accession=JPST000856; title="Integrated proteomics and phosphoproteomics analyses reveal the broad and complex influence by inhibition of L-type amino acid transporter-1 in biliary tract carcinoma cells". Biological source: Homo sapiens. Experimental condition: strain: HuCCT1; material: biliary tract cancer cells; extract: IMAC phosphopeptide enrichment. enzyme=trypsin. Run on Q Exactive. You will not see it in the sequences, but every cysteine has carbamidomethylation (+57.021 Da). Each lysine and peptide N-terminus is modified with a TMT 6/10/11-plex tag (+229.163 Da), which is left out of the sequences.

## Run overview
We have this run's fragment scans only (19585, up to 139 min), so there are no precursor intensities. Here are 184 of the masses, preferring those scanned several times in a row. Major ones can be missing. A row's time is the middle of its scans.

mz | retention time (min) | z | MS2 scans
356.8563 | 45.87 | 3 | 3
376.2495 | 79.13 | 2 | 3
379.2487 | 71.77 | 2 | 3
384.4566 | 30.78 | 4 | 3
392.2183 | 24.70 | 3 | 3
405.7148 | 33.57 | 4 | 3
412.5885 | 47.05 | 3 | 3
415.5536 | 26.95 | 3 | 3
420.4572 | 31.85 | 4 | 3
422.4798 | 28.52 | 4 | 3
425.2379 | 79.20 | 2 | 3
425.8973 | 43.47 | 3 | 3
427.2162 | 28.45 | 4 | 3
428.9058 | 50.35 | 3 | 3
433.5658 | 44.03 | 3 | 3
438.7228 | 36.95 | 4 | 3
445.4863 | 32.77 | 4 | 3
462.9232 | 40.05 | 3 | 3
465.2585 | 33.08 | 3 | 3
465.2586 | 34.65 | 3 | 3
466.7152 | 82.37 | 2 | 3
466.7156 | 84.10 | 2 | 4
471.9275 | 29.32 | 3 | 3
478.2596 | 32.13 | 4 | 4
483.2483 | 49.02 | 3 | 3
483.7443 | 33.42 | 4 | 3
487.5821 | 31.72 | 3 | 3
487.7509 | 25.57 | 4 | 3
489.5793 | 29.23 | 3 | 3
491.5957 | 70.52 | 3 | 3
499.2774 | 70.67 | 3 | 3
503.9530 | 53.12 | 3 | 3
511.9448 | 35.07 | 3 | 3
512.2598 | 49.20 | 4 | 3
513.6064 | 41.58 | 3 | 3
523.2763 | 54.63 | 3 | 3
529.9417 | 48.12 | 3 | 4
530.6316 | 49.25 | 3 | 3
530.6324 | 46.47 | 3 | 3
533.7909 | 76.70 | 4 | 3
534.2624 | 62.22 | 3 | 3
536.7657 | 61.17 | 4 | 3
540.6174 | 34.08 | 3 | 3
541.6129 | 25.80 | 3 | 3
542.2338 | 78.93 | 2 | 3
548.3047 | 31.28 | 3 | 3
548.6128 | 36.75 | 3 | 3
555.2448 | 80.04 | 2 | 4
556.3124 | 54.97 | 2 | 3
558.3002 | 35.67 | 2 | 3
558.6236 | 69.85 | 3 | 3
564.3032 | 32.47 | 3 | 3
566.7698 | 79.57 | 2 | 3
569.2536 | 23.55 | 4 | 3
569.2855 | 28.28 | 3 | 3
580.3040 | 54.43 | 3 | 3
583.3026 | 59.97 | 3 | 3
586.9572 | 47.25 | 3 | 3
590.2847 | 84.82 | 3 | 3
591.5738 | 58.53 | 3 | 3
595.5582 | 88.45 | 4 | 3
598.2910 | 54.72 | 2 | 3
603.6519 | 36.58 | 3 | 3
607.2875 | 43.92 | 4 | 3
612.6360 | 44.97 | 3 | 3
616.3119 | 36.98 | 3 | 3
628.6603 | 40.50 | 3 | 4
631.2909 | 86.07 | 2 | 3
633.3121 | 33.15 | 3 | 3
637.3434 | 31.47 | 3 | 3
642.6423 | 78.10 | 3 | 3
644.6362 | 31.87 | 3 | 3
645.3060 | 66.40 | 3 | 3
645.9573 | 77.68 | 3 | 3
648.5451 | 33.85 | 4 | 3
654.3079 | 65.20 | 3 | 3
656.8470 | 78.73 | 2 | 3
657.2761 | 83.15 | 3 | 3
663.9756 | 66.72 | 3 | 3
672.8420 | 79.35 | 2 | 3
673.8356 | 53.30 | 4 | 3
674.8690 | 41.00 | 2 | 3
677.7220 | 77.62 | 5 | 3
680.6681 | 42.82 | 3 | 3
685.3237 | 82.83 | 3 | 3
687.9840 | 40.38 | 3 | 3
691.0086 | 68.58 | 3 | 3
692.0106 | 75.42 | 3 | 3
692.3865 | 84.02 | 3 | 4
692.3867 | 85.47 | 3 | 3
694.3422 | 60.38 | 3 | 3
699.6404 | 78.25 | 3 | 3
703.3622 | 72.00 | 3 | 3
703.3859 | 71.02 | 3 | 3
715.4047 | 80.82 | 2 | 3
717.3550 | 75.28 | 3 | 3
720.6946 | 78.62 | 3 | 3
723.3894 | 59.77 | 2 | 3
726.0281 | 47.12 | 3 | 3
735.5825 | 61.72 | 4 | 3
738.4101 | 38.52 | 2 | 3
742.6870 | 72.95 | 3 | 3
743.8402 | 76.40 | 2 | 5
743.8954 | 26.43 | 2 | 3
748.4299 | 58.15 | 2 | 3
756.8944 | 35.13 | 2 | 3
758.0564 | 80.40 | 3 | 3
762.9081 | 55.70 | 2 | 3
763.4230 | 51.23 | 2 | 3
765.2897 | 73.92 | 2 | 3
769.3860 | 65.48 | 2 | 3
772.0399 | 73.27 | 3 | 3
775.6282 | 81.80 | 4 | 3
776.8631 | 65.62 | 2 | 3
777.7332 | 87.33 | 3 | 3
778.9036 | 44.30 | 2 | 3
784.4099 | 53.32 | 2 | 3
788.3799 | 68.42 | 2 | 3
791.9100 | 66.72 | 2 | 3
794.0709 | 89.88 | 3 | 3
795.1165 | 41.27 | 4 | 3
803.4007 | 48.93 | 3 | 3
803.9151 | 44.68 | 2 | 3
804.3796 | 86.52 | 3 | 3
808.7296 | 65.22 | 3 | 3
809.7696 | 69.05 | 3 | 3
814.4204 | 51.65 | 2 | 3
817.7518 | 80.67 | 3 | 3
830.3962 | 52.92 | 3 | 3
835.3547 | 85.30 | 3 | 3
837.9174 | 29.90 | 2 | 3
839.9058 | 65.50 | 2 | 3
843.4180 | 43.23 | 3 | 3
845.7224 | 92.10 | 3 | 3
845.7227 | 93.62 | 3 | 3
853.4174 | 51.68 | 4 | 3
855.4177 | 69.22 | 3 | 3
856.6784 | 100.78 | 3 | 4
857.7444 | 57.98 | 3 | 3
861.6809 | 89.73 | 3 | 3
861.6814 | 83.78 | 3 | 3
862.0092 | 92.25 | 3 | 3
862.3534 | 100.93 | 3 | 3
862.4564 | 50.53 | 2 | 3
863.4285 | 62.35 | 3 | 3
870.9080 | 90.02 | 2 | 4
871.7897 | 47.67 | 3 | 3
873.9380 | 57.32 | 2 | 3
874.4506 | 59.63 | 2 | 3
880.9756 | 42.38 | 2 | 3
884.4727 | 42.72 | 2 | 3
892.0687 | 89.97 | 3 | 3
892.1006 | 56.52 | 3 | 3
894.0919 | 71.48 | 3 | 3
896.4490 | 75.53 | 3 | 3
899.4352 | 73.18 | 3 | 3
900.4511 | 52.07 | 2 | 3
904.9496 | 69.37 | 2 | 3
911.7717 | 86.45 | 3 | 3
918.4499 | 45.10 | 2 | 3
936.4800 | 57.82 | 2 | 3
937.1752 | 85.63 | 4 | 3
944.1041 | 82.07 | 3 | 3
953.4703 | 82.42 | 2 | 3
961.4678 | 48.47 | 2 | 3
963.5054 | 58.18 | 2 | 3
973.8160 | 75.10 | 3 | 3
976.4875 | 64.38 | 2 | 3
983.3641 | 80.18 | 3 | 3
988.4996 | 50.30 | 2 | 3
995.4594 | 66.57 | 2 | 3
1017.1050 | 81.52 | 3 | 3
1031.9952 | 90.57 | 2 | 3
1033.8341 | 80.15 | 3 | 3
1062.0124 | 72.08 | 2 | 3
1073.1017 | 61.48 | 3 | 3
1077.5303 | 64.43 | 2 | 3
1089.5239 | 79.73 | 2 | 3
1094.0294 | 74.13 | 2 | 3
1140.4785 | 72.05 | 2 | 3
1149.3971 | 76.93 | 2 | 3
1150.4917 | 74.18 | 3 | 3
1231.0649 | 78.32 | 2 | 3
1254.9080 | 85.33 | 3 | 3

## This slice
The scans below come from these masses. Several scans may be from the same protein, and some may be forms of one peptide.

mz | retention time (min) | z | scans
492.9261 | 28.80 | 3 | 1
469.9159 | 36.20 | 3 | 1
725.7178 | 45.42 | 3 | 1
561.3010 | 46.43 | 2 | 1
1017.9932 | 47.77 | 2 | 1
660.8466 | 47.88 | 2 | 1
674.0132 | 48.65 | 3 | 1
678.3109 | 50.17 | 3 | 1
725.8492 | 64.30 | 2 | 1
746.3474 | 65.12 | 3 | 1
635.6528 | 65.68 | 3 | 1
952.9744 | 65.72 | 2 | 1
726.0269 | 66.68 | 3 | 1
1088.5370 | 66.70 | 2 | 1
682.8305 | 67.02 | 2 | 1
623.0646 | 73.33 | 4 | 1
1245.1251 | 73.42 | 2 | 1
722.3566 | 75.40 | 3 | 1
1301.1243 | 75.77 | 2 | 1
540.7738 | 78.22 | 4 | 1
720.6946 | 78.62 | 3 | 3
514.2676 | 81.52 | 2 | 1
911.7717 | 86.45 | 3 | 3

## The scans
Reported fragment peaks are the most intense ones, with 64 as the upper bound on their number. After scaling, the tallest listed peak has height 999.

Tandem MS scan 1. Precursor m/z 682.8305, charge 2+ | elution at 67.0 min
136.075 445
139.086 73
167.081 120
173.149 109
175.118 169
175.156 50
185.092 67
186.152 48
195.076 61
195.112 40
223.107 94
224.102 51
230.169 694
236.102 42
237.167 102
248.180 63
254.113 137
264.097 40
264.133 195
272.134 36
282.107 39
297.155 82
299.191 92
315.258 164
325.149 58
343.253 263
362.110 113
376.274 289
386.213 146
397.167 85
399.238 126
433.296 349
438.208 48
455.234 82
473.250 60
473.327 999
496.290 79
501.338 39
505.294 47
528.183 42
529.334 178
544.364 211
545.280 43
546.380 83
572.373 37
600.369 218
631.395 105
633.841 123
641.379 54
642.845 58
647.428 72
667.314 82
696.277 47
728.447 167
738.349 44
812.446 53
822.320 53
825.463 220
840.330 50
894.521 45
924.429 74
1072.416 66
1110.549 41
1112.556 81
Identified fragments: 175.118 = y1, 230.169 = tag ion, 272.134 = y2-NH3, 315.258 = a1, 343.253 = b1, 386.213 = y3, 455.234 = y4-H3PO4, 501.338 = a2, 529.334 = b2, 572.373 = a3, 600.369 = b3, 633.841 = precursor-H3PO4 2+, 667.314 = y6-H3PO4, 738.349 = y7-H3PO4, 812.446 = b5, 924.429 = y8-H3PO4
Putative IDs:
#1 LWAPDS[+79.9663]PNR (0.99)
Protein: Phospholipase A-2-activating protein (PLAA, Q9Y263)

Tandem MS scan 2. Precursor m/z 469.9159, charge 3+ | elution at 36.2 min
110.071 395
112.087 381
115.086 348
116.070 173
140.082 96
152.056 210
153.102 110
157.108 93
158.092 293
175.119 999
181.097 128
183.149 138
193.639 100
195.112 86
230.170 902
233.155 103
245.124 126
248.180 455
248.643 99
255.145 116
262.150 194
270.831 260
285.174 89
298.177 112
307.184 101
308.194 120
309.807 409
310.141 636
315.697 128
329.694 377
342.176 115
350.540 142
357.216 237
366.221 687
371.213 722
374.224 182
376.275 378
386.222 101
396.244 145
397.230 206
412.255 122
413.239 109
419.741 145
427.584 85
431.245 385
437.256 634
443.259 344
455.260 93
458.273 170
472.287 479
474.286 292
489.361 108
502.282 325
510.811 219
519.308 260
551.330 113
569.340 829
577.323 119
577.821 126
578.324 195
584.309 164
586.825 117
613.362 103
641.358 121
Identified fragments: 112.087 = Imm-R-NH3, 157.108 = y1-H2O, 158.092 = y1-NH3, 175.119 = y1, 230.170 = tag ion, 245.124 = y2-NH3, 262.150 = y2, 285.174 = y5 2+, 298.177 = internal PLS, 329.694 = b5 2+, 371.213 = b6-H3PO4 2+, 374.224 = b2, 419.741 = b7-H3PO4 2+, 431.245 = b3, 437.256 = precursor-H3PO4 3+, 455.260 = y4-NH3, 472.287 = y4, 474.286 = a4, 502.282 = b4, 551.330 = y5-H2O, 569.340 = y5, 641.358 = b5-NH3
Putative IDs:
#1 GSGART[+79.9663]PPLSR (0.99)
Protein: TSC22 domain family protein 4 (TSC22D4, Q9Y3Q8)

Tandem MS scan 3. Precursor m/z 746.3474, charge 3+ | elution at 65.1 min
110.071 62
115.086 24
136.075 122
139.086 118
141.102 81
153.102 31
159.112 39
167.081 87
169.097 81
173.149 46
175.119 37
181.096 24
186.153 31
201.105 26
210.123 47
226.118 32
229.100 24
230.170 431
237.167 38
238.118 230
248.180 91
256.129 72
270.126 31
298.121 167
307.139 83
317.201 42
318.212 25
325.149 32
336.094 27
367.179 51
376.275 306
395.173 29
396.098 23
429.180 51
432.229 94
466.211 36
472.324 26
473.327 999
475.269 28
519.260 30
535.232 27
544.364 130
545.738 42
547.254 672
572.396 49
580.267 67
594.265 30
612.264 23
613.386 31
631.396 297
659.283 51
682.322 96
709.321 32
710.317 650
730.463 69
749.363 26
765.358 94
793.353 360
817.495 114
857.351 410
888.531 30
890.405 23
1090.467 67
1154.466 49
Identified fragments: 136.075 = Imm-Y, 141.102 = internal PA-CO, 169.097 = internal PA, 201.105 = internal PM-CO, 229.100 = internal PM, 230.170 = tag ion, 237.167 = y2 2+, 238.118 = internal PAS-H2O, 256.129 = internal PAS, 317.201 = b1, 336.094 = internal S[+79.9663]PA, 376.275 = y1, 396.098 = internal PMS[+79.9663], 432.229 = b2, 473.327 = y2, 519.260 = a3, 544.364 = y3, 547.254 = b3, 613.386 = y4-H2O, 631.396 = y4, 682.322 = y11-NH3 2+, 710.317 = b4, 730.463 = y5, 793.353 = b5-CH4SO, 817.495 = y6, 857.351 = b5, 888.531 = y7, 890.405 = b6-CH4SO, 1154.466 = b8-H3PO4
Putative IDs:
#1 SDDYM[+15.9949]PMS[+79.9663]PASVSAPK (0.99)
Protein: Insulin receptor substrate 2 (IRS2, Q9Y4H2)

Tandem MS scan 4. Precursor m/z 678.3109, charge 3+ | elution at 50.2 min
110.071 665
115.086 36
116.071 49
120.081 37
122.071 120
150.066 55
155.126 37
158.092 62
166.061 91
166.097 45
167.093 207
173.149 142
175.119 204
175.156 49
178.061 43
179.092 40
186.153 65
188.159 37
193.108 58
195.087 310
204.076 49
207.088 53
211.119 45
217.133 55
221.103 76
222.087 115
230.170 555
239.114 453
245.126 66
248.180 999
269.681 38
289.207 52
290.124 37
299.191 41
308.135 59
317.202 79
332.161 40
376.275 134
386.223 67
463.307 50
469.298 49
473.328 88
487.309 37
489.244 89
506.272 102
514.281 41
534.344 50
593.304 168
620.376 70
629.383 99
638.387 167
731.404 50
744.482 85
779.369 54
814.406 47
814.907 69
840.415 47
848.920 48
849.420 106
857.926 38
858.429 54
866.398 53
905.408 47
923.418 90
Identified fragments: 110.071 = Imm-H, 120.081 = Imm-F, 158.092 = y1-NH3, 175.119 = y1, 230.170 = tag ion, 245.126 = y2-NH3, 332.161 = internal SPF, 489.244 = y4-NH3, 506.272 = y4, 593.304 = y5, 779.369 = y7, 866.398 = y8, 905.408 = y9-H2O, 923.418 = y9
Putative IDs:
#1 THSTSS[+79.9663]SLGSGESPFSR (0.20)
#2 THSTSSS[+79.9663]LGSGESPFSR (0.20)
#3 THS[+79.9663]TSSSLGSGESPFSR (0.15)
#4 THSTS[+79.9663]SSLGSGESPFSR (0.15)
#5 anything else (0.30)
Protein: Protein NDRG3 (NDRG3, Q9UGV2), if the peptide is right

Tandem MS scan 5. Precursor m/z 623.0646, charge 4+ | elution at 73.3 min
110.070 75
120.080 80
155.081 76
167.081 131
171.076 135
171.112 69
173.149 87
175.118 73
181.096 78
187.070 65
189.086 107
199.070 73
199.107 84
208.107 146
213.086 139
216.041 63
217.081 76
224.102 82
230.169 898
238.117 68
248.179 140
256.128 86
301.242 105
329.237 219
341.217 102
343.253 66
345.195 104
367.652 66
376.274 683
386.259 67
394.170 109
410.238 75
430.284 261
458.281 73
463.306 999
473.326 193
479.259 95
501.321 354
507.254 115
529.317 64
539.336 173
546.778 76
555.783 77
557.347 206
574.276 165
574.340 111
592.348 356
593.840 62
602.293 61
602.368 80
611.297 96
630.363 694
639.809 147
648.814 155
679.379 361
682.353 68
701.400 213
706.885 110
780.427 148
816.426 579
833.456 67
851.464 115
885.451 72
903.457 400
Identified fragments: 171.076 = internal TS-H2O, 171.112 = internal GI, 181.096 = internal PT-H2O, 187.070 = internal AD, 189.086 = internal TS, 199.070 = internal SE-H2O, 199.107 = internal PT, 217.081 = internal SE, 230.169 = tag ion, 238.117 = internal PTG-H2O, 256.128 = internal PTG, 301.242 = a1, 329.237 = b1, 376.274 = y1, 430.284 = b2, 463.306 = y2, 473.326 = a3, 501.321 = b3, 574.340 = y3-H2O, 592.348 = y3, 602.368 = a4, 630.363 = b4, 679.379 = y4, 701.400 = b5, 780.427 = y5, 816.426 = b6, 833.456 = y6-H2O, 851.464 = y6, 885.451 = b7-H2O, 903.457 = b7
Putative IDs:
#1 VTAEADSSS[+79.9663]PTGILATSESK (0.80)
#2 VTAEADSSSPT[+79.9663]GILATSESK (0.10)
#3 VTAEADSS[+79.9663]SPTGILATSESK (0.05)
Protein: Shootin-1 (SHTN1, A0MZ66)

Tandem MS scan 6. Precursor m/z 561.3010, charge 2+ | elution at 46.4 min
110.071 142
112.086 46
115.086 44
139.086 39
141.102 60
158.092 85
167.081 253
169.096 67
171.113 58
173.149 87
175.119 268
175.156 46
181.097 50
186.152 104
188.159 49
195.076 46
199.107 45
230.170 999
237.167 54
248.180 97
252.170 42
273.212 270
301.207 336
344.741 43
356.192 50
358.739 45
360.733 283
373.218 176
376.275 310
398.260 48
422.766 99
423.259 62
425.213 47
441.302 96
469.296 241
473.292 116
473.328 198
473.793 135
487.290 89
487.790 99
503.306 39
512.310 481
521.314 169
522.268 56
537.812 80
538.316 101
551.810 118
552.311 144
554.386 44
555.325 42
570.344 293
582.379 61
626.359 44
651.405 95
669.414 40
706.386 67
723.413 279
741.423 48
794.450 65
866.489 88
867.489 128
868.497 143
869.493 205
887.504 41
Identified fragments: 112.086 = Imm-R-NH3, 158.092 = y1-NH3, 175.119 = y1, 230.170 = tag ion, 273.212 = a1, 301.207 = b1, 356.192 = y3-NH3, 373.218 = y3, 398.260 = b2, 441.302 = a3, 469.296 = b3, 512.310 = precursor-H3PO4 2+, 554.386 = a4, 555.325 = y5-H3PO4, 582.379 = b4, 626.359 = y6-H3PO4, 651.405 = b5-H3PO4, 723.413 = y7-H3PO4
Putative IDs:
#1 APALS[+79.9663]PTR (0.80)
#2 anything else (0.20)

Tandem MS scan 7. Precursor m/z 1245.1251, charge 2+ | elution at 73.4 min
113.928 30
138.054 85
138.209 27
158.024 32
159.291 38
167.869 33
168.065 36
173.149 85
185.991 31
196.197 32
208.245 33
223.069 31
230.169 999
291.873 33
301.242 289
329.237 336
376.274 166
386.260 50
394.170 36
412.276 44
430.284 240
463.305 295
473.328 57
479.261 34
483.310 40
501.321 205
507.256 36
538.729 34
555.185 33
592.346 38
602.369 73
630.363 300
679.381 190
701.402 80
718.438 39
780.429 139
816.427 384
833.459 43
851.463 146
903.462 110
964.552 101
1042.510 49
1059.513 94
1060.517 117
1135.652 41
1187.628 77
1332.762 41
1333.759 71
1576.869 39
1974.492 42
Identified fragments: 230.169 = tag ion, 301.242 = a1, 329.237 = b1, 376.274 = y1, 412.276 = b2-H2O, 430.284 = b2, 463.305 = y2, 473.328 = a3, 483.310 = b3-H2O, 501.321 = b3, 592.346 = y3, 602.369 = a4, 630.363 = b4, 679.381 = y4, 701.402 = b5, 780.429 = y5, 816.427 = b6, 833.459 = y6-H2O, 851.463 = y6, 903.462 = b7, 964.552 = y7, 1059.513 = b9-H3PO4, 1060.517 = b9-H3PO4 iso1, 1332.762 = y11
Putative IDs:
#1 VTAEADSSS[+79.9663]PTGILATSESK (0.70)
#2 VTAEADSS[+79.9663]SPTGILATSESK (0.25)
Protein: Shootin-1 (SHTN1, A0MZ66)

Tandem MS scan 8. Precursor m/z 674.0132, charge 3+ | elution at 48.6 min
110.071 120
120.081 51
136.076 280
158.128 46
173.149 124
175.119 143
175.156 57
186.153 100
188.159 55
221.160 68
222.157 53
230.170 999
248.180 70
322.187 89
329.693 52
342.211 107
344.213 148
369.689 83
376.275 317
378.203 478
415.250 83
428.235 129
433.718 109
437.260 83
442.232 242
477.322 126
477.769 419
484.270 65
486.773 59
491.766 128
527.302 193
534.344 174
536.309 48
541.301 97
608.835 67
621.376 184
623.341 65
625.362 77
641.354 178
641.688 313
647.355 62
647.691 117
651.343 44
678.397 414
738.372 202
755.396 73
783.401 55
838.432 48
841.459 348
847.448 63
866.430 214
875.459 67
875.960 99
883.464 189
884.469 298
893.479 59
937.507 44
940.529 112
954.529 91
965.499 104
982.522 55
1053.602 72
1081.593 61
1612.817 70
Identified fragments: 136.076 = Imm-Y, 230.170 = tag ion, 344.213 = b1, 376.275 = y1, 378.203 = b5-H3PO4 2+, 415.250 = b2, 442.232 = b6-H3PO4 2+, 477.322 = y2, 484.270 = b3-H3PO4, 491.766 = b7-H3PO4 2+, 534.344 = y3, 541.301 = b8-H3PO4 2+, 621.376 = y4, 641.354 = precursor-H3PO4 3+, 641.688 = precursor-H3PO4 3+ iso1, 651.343 = b10-H3PO4 2+, 678.397 = y5, 755.396 = b5-H3PO4, 841.459 = y6, 883.464 = b6-H3PO4, 940.529 = y7, 982.522 = b7-H3PO4, 1081.593 = b8-H3PO4
Putative IDs:
#1 NAS[+79.9663]RDQVVYGSGTK (0.99)
Protein: Voltage-gated chloride channel TMC4 (TMC4, Q7Z404)

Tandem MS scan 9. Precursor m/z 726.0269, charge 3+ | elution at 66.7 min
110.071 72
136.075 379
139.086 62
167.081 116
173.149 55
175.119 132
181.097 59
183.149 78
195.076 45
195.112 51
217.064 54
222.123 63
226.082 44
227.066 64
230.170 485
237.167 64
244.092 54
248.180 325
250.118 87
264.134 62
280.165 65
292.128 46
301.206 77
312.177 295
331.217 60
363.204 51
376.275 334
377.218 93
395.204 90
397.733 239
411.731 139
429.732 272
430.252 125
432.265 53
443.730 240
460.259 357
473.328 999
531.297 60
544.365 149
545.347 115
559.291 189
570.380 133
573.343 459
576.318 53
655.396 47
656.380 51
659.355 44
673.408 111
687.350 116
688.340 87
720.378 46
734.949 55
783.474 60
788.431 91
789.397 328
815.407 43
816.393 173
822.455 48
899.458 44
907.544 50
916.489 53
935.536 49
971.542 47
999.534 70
Identified fragments: 136.075 = Imm-Y, 230.170 = tag ion, 237.167 = y2 2+, 244.092 = internal QD, 264.134 = internal YQ-CO, 292.128 = internal YQ, 331.217 = b1, 376.275 = y1, 432.265 = a2, 460.259 = b2, 473.328 = y2, 544.365 = y3, 545.347 = a3, 573.343 = b3, 655.396 = y4-H2O, 656.380 = y4-NH3, 673.408 = y4, 720.378 = b4, 788.431 = y5, 789.397 = b5-H3PO4, 899.458 = y6-NH3, 916.489 = y6, 999.534 = b7-H3PO4
Putative IDs:
#1 TEIM[+15.9949]S[+79.9663]PLYQDEAPK (0.99)
Protein: pre-rRNA 2'-O-ribose RNA methyltransferase FTSJ3 (FTSJ3, Q8IY81)

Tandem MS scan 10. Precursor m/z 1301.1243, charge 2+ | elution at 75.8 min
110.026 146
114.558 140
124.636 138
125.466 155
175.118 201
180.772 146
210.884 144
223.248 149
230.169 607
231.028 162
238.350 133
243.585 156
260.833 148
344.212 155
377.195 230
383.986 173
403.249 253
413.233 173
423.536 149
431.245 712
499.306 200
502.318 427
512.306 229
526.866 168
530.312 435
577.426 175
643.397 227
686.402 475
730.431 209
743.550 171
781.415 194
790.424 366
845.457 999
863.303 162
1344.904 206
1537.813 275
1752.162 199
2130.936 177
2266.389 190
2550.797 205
Identified fragments: 175.118 = y1, 230.169 = tag ion, 344.212 = b1, 377.195 = y3, 403.249 = a2, 413.233 = b2-H2O, 431.245 = b2, 502.318 = a3, 512.306 = b3-H2O, 530.312 = b3, 643.397 = b4, 686.402 = y6, 730.431 = b5, 845.457 = b6
Putative IDs:
#1 NSVLSDPGLDS[+79.9663]PRTS[+79.9663]PVIMAR (0.75)
#2 NSVLSDPGLDS[+79.9663]PRT[+79.9663]SPVIMAR (0.05)
#3 NSVLSDPGLDSPRT[+79.9663]S[+79.9663]PVIMAR (0.05)
Protein: Rho guanine nucleotide exchange factor 11 (ARHGEF11, O15085)

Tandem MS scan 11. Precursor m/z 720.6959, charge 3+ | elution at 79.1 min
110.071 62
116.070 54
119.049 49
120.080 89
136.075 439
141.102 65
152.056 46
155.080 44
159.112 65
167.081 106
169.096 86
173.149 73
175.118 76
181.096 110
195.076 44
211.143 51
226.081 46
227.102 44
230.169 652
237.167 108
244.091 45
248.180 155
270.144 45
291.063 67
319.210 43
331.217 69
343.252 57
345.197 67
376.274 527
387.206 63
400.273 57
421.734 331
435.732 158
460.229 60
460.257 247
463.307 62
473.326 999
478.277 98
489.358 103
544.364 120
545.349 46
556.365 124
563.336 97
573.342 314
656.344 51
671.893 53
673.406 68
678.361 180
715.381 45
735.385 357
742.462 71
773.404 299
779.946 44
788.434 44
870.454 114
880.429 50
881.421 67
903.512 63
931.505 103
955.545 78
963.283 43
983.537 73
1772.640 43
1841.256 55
Relative to scan 9, the neutral mass is about 15.99 Da lighter. The peaks in common include that scan's b2, b3, y1, y2, y2 2+, y3, y4 and y5.
Identified fragments: 136.075 = Imm-Y, 141.102 = internal AP-CO, 169.096 = internal AP, 211.143 = internal PL, 230.169 = tag ion, 237.167 = y2 2+, 244.091 = internal QD, 331.217 = b1, 376.274 = y1, 460.257 = b2, 473.326 = y2, 544.364 = y3, 545.349 = a3, 573.342 = b3, 673.406 = y4, 773.404 = b5-H3PO4, 788.434 = y5, 870.454 = b6-H3PO4, 983.537 = b7-H3PO4
Putative IDs:
#1 TEIMS[+79.9663]PLYQDEAPK (0.99)
Protein: pre-rRNA 2'-O-ribose RNA methyltransferase FTSJ3 (FTSJ3, Q8IY81)

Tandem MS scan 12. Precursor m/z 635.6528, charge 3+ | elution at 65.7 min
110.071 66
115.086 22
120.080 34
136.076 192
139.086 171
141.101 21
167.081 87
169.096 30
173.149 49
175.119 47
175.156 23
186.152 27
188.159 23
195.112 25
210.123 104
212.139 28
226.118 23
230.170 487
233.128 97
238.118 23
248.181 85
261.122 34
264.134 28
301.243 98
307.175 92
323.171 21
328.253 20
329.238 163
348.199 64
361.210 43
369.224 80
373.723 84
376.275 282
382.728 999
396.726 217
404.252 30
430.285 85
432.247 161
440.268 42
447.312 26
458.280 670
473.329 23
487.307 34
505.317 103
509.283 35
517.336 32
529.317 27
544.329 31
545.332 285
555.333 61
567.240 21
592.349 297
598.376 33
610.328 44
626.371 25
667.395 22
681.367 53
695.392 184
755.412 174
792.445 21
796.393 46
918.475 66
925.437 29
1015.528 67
Identified fragments: 136.076 = Imm-Y, 230.170 = tag ion, 301.243 = a1, 329.238 = b1, 376.275 = y1, 430.285 = a2, 440.268 = b2-H2O, 458.280 = b2, 487.307 = y2-H2O, 505.317 = y2, 555.333 = b3, 592.349 = y3, 598.376 = a4, 626.371 = b4, 695.392 = b5-H3PO4, 755.412 = y4, 792.445 = b6-H3PO4, 918.475 = y5, 1015.528 = y6
Putative IDs:
#1 VEPAS[+79.9663]PPYYSEK (0.99)
Protein: Peroxisome proliferator-activated receptor gamma (PPARG, P37231)

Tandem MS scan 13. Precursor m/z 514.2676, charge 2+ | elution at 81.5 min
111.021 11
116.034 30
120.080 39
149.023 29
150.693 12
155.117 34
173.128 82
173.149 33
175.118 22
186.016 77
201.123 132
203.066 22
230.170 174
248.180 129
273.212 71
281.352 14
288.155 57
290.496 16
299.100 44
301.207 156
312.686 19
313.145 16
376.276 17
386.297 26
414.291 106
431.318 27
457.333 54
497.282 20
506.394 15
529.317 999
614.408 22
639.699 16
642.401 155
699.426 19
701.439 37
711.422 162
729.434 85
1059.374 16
Identified fragments: 186.016 = y1, 201.123 = y2-H3PO4, 230.170 = tag ion, 273.212 = a1, 288.155 = y3-H3PO4, 299.100 = y2, 301.207 = b1, 386.297 = a2, 414.291 = b2, 529.317 = b3, 614.408 = a4, 642.401 = b4, 701.439 = a5, 711.422 = b5-H2O, 729.434 = b5
Putative IDs:
#1 ALDISLS[+79.9663] (0.99)
Protein: pre-rRNA 2'-O-ribose RNA methyltransferase FTSJ3 (FTSJ3, Q8IY81)

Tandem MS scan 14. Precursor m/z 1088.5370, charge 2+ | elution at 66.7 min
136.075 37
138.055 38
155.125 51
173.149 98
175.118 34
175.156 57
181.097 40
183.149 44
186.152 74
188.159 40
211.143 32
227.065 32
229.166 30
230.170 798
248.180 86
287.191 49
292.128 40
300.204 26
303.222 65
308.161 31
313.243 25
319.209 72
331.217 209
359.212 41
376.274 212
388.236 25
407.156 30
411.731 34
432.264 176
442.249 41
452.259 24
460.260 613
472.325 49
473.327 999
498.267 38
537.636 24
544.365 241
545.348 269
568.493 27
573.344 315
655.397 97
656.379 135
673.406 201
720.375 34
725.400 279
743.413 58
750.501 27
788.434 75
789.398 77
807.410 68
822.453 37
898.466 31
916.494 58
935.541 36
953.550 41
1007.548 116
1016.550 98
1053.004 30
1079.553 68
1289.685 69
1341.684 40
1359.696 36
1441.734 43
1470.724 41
Same neutral mass as scan 9, at another charge and at about the same time. The peaks in common include that scan's b3, b4, y1, y2, y3, y4, y5 and y6.
Identified fragments: 136.075 = Imm-Y, 183.149 = internal PL-CO, 211.143 = internal PL, 230.170 = tag ion, 292.128 = internal YQ, 303.222 = a1, 331.217 = b1, 376.274 = y1, 407.156 = internal YQD, 432.264 = a2, 442.249 = b2-H2O, 460.260 = b2, 473.327 = y2, 544.365 = y3, 545.348 = a3, 573.344 = b3, 655.397 = y4-H2O, 656.379 = y4-NH3, 673.406 = y4, 720.375 = b4, 788.434 = y5, 789.398 = b5-H3PO4, 916.494 = y6, 1079.553 = y7, 1289.685 = y9
Putative IDs:
#1 TEIM[+15.9949]S[+79.9663]PLYQDEAPK (0.99)
Protein: pre-rRNA 2'-O-ribose RNA methyltransferase FTSJ3 (FTSJ3, Q8IY81)

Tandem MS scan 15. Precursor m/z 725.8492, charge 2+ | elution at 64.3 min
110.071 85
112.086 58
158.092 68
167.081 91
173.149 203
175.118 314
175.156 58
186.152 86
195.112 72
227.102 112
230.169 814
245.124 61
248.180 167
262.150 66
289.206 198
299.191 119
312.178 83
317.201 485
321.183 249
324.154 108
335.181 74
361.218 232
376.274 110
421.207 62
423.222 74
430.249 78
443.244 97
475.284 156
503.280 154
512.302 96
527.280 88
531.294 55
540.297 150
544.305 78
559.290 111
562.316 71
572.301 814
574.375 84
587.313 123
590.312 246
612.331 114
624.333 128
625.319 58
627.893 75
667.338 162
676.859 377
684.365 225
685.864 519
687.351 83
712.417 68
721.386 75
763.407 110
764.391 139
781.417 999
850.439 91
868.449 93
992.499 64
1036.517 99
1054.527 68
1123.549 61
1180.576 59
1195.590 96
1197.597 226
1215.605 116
Identified fragments: 112.086 = Imm-R-NH3, 158.092 = y1-NH3, 175.118 = y1, 195.112 = internal PP, 227.102 = internal PE, 230.169 = tag ion, 245.124 = y2-NH3, 262.150 = y2, 289.206 = a1, 317.201 = b1, 324.154 = internal PPE, 361.218 = y3, 421.207 = internal PPPE, 423.222 = internal PPEV, 475.284 = a2, 503.280 = b2, 572.301 = b3-H3PO4, 587.313 = y5, 667.338 = y6-NH3, 676.859 = precursor-H3PO4 2+, 684.365 = y6, 763.407 = y7-H2O, 764.391 = y7-NH3, 781.417 = y7, 850.439 = y8-H3PO4, 992.499 = b7-H3PO4, 1036.517 = y9-H3PO4
Putative IDs:
#1 SWS[+79.9663]PPPEVSR (0.99)
Protein: Acetyl-coenzyme A synthetase, cytoplasmic (ACSS2, Q9NR19)

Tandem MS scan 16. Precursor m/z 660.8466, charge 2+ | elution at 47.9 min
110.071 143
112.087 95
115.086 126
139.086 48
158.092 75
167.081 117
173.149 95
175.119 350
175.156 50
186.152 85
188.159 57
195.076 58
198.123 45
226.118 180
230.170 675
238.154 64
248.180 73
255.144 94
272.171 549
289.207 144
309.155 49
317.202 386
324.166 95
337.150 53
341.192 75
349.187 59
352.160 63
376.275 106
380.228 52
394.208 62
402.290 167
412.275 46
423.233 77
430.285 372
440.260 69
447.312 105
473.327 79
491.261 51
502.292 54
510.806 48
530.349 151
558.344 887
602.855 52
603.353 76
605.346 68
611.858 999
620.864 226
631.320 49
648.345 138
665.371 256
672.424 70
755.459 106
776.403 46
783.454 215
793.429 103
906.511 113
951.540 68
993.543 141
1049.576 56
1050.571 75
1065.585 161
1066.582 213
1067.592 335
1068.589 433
Identified fragments: 112.087 = Imm-R-NH3, 158.092 = y1-NH3, 175.119 = y1, 198.123 = internal QP-CO, 226.118 = internal QP, 230.170 = tag ion, 255.144 = y2-NH3, 272.171 = y2, 289.207 = a1, 317.202 = b1, 341.192 = y3-H3PO4, 402.290 = a2, 412.275 = b2-H2O, 430.285 = b2, 440.260 = y4-H3PO4, 530.349 = a3, 558.344 = b3, 611.858 = precursor-H3PO4 2+, 665.371 = y6-H3PO4, 755.459 = a5, 783.454 = b5, 793.429 = y7-H3PO4, 906.511 = y8-H3PO4, 951.540 = b7-H3PO4
Putative IDs:
#1 SIQPQVS[+79.9663]PR (0.99)
Protein: Growth factor receptor-bound protein 10 (GRB10, Q13322)

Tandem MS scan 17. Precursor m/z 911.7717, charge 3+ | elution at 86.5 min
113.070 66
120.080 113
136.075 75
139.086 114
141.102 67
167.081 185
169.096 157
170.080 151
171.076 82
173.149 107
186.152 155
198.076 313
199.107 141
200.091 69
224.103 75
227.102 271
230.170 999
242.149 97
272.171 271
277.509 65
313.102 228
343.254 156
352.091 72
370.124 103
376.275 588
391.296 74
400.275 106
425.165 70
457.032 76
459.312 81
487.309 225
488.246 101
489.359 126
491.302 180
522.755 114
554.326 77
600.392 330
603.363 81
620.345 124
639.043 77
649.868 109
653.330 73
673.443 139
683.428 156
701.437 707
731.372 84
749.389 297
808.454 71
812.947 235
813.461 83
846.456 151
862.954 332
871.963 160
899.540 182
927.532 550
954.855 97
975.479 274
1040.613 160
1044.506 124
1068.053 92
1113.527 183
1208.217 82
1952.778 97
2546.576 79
Identified fragments: 230.170 = tag ion, 343.254 = b1, 352.091 = internal PSS[+79.9663], 376.275 = y1, 400.275 = b2, 459.312 = a3, 487.309 = b3, 488.246 = y6 2+, 491.302 = y2, 522.755 = y7-H3PO4 2+, 600.392 = b4, 620.345 = y3, 673.443 = a5, 683.428 = b5-H2O, 701.437 = b5, 731.372 = y4-H2O, 749.389 = y4, 899.540 = a7, 927.532 = b7, 975.479 = y6, 1040.613 = b8, 1044.506 = y7-H3PO4
Putative IDs:
#1 LGSLTPEIVST[+79.9663]PSS[+79.9663]PEEEDK (0.55)
#2 LGSLTPEIVSTPS[+79.9663]S[+79.9663]PEEEDK (0.25)
#3 LGSLTPEIVS[+79.9663]TPSS[+79.9663]PEEEDK (0.20)
Protein: UBX domain-containing protein 2B (UBXN2B, Q14CS0)

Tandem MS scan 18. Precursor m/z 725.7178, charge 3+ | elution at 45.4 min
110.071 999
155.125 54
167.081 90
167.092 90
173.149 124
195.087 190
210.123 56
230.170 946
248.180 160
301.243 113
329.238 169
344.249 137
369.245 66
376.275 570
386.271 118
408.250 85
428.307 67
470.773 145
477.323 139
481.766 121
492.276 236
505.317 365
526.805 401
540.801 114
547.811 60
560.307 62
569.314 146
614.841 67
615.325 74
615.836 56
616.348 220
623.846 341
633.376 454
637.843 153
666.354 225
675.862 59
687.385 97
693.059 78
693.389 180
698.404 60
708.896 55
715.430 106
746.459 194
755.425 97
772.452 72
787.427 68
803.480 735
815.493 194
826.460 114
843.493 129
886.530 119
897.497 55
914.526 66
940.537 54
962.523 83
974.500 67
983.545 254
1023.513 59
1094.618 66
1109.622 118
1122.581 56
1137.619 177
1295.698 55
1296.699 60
Identified fragments: 110.071 = Imm-H, 167.092 = internal GH-CO, 195.087 = internal GH, 230.170 = tag ion, 376.275 = y1, 386.271 = b1, 470.773 = y6 2+, 492.276 = b8-H3PO4 2+, 505.317 = y2, 540.801 = b9-H3PO4 2+, 547.811 = y8 2+, 569.314 = b10-H3PO4 2+, 616.348 = y3-NH3, 633.376 = y3, 637.843 = b11-H3PO4 2+, 666.354 = b3, 693.059 = precursor-H3PO4 3+, 693.389 = precursor-H3PO4 3+ iso1, 746.459 = y4, 803.480 = y5, 940.537 = y6, 983.545 = b8-H3PO4, 1094.618 = y8, 1137.619 = b10-H3PO4
Putative IDs:
#1 RVT[+79.9663]Q[+0.9840]GAASPGHGIQEK (0.90)
Protein: Sp110 nuclear body protein (SP110, Q9HB58)

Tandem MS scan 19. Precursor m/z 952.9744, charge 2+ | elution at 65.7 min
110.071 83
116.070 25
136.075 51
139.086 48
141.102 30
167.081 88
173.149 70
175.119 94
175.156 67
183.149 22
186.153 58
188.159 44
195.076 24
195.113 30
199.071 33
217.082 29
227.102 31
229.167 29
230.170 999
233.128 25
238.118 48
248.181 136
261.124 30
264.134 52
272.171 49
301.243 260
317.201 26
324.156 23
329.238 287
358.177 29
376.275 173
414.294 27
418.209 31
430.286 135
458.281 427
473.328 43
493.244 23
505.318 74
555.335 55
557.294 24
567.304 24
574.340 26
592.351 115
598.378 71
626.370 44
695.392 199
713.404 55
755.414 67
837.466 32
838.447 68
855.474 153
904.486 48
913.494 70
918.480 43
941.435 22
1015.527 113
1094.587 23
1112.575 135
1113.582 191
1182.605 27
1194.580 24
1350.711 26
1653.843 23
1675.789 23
The same neutral mass as scan 12, at another charge and at about the same time. Shared peaks include scan 12's b3, b4, y1, y2, y3, y4, y5 and y6.
Identified fragments: 136.075 = Imm-Y, 195.113 = internal PP, 199.071 = internal SE-H2O, 217.082 = internal SE, 227.102 = internal EP, 230.170 = tag ion, 233.128 = internal PY-CO, 261.124 = internal PY, 301.243 = a1, 329.238 = b1, 358.177 = internal PPY, 376.275 = y1, 430.286 = a2, 458.281 = b2, 505.318 = y2, 555.335 = b3, 574.340 = y3-H2O, 592.351 = y3, 598.378 = a4, 626.370 = b4, 695.392 = b5-H3PO4, 755.414 = y4, 918.480 = y5, 1015.527 = y6, 1112.575 = y7
Putative IDs:
#1 VEPAS[+79.9663]PPYYSEK (0.99)
Protein: Peroxisome proliferator-activated receptor gamma (PPARG, P37231)

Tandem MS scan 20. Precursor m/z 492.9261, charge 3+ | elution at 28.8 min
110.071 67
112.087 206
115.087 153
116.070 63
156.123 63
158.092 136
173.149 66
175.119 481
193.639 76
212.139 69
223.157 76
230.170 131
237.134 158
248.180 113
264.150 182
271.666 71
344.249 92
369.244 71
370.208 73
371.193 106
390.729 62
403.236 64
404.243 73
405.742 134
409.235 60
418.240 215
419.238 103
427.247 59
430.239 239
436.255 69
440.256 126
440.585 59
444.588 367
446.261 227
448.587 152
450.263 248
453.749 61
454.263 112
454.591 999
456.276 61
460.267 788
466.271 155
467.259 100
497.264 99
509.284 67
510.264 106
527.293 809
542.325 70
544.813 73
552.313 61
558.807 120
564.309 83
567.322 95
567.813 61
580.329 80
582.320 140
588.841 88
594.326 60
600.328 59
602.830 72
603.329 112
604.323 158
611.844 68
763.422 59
Identified fragments: 112.087 = Imm-R-NH3, 158.092 = y1-NH3, 175.119 = y1, 193.639 = b1 2+, 230.170 = tag ion, 264.150 = y5 2+, 271.666 = b3-H3PO4 2+, 390.729 = y7 2+, 419.238 = y8 2+, 430.239 = y4, 453.749 = y9-H3PO4 2+, 456.276 = b2-NH3, 460.267 = precursor-H3PO4 3+, 497.264 = y10-H3PO4 2+, 509.284 = y5-H2O, 510.264 = y5-NH3, 527.293 = y5, 542.325 = b3-H3PO4, 567.322 = b9-H3PO4 2+, 763.422 = y7-NH3
Putative IDs:
#1 RSS[+79.9663]GPRPPSAR (0.90)
#2 RS[+79.9663]SGPRPPSAR (0.10)
Protein: UBX domain-containing protein 2B (UBXN2B, Q14CS0)

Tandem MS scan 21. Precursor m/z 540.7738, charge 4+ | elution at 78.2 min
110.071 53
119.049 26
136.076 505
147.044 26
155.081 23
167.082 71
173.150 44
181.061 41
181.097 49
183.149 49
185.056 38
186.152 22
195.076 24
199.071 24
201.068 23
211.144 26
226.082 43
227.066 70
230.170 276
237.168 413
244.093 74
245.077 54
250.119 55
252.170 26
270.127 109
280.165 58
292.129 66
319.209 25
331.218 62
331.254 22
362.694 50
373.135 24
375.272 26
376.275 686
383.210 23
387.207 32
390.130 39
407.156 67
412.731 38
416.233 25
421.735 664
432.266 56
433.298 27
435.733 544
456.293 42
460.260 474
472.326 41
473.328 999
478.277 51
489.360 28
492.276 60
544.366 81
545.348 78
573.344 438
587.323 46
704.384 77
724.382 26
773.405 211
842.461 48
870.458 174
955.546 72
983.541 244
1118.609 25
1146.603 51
The same neutral mass as scan 11, in a different charge state. Shared peaks include scan 11's b1, b2, b3, y1, y2, y2 2+ and y3.
Identified fragments: 136.076 = Imm-Y, 183.149 = internal PL-CO, 211.144 = internal PL, 227.066 = internal DE-H2O, 230.170 = tag ion, 237.168 = y2 2+, 244.093 = internal QD, 245.077 = internal DE, 292.129 = internal YQ, 331.218 = b1, 373.135 = internal QDE, 376.275 = y1, 407.156 = internal YQD, 432.266 = a2, 460.260 = b2, 473.328 = y2, 544.366 = y3, 545.348 = a3, 573.344 = b3, 704.384 = b4, 773.405 = b5-H3PO4, 870.458 = b6-H3PO4, 983.541 = b7-H3PO4, 1146.603 = b8-H3PO4
Putative IDs:
#1 TEIMS[+79.9663]PLYQDEAPK (0.99)
Protein: pre-rRNA 2'-O-ribose RNA methyltransferase FTSJ3 (FTSJ3, Q8IY81)

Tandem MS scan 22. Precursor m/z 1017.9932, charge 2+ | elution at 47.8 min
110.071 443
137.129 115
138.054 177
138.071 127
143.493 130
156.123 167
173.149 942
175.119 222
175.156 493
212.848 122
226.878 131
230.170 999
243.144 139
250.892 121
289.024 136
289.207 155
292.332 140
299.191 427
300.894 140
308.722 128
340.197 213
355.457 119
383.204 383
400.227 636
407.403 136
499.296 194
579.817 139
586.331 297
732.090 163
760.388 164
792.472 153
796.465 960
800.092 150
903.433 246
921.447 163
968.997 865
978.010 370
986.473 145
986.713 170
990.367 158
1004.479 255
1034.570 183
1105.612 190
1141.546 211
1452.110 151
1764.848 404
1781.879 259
Identified fragments: 110.071 = Imm-H, 175.119 = y1, 230.170 = tag ion, 383.204 = y4-NH3, 400.227 = y4, 499.296 = y5, 586.331 = y6, 796.465 = y8, 903.433 = b8-H3PO4, 968.997 = precursor-H3PO4 2+, 1004.479 = b9-H3PO4, 1034.570 = y10, 1105.612 = y11, 1141.546 = b10-H3PO4
Putative IDs:
#1 S[+79.9663]QSSGSSATHPISVPGAR (0.80)
#2 anything else (0.20)
Protein: Insulin receptor substrate 2 (IRS2, Q9Y4H2), if the peptide is right

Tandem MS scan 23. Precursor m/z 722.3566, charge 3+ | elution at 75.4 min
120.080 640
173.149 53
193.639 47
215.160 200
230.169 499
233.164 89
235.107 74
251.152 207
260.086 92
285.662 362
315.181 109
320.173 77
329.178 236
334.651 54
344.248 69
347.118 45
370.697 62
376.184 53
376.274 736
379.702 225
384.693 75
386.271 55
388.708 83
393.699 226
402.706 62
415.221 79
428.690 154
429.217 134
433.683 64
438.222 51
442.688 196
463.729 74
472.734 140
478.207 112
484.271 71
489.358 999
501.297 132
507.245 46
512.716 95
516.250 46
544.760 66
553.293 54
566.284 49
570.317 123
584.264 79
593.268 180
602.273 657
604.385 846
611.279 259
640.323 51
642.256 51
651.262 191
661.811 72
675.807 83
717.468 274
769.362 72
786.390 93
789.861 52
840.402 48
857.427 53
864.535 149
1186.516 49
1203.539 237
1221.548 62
Identified fragments: nothing assigned
Putative IDs: not identified

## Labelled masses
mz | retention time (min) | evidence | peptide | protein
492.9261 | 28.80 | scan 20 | RSS[+79.9663]GPRPPSAR (site uncertain) | UBXN2B
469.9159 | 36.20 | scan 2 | GSGART[+79.9663]PPLSR | TSC22D4
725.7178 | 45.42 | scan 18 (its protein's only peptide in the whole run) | RVT[+79.9663]Q[+0.9840]GAASPGHGIQEK | SP110 (rests on one peptide)
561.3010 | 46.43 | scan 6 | APALS[+79.9663]PTR (uncertain) | -
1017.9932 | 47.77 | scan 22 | S[+79.9663]QSSGSSATHPISVPGAR (uncertain) | IRS2, if the peptide is right
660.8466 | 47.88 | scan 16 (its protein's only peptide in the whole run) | SIQPQVS[+79.9663]PR | GRB10 (rests on one peptide)
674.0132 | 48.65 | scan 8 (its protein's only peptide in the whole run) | NAS[+79.9663]RDQVVYGSGTK | TMC4 (rests on one peptide)
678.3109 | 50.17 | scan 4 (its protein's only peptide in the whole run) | THSTSS[+79.9663]SLGSGESPFSR (only a guess) | NDRG3, if the peptide is right (rests on one peptide)
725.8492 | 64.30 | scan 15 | SWS[+79.9663]PPPEVSR | ACSS2
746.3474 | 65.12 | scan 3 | SDDYM[+15.9949]PMS[+79.9663]PASVSAPK | IRS2
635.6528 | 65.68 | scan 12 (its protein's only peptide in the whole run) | VEPAS[+79.9663]PPYYSEK | PPARG (rests on one peptide)
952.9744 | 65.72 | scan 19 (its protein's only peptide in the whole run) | VEPAS[+79.9663]PPYYSEK | PPARG (rests on one peptide)
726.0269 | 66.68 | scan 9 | TEIM[+15.9949]S[+79.9663]PLYQDEAPK | FTSJ3
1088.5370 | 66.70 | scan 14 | TEIM[+15.9949]S[+79.9663]PLYQDEAPK | FTSJ3
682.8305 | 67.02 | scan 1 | LWAPDS[+79.9663]PNR | PLAA
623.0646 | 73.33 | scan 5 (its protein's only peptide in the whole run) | VTAEADSSS[+79.9663]PTGILATSESK (site uncertain) | SHTN1 (rests on one peptide)
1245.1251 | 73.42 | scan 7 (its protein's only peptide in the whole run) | VTAEADSSS[+79.9663]PTGILATSESK (site uncertain) | SHTN1 (rests on one peptide)
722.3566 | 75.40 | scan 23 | no label | -
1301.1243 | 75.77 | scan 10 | NSVLSDPGLDS[+79.9663]PRTS[+79.9663]PVIMAR (site uncertain) | ARHGEF11
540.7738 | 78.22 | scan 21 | TEIMS[+79.9663]PLYQDEAPK | FTSJ3
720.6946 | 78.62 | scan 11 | TEIMS[+79.9663]PLYQDEAPK | FTSJ3
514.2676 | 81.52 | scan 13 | ALDISLS[+79.9663] | FTSJ3
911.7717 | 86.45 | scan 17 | LGSLTPEIVST[+79.9663]PSS[+79.9663]PEEEDK (site uncertain) | UBXN2B

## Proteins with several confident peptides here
- Scans 9, 11, 13, 14 and 21: 2 peptides of pre-rRNA 2'-O-ribose RNA methyltransferase FTSJ3 (FTSJ3, Q8IY81). These scans cover residues 329-335 and 580-593 of its 847 residues.
- Scans 17 and 20: 2 peptides of UBX domain-containing protein 2B (UBXN2B, Q14CS0). These scans cover residues 15-25 and 222-241 of its 331 residues.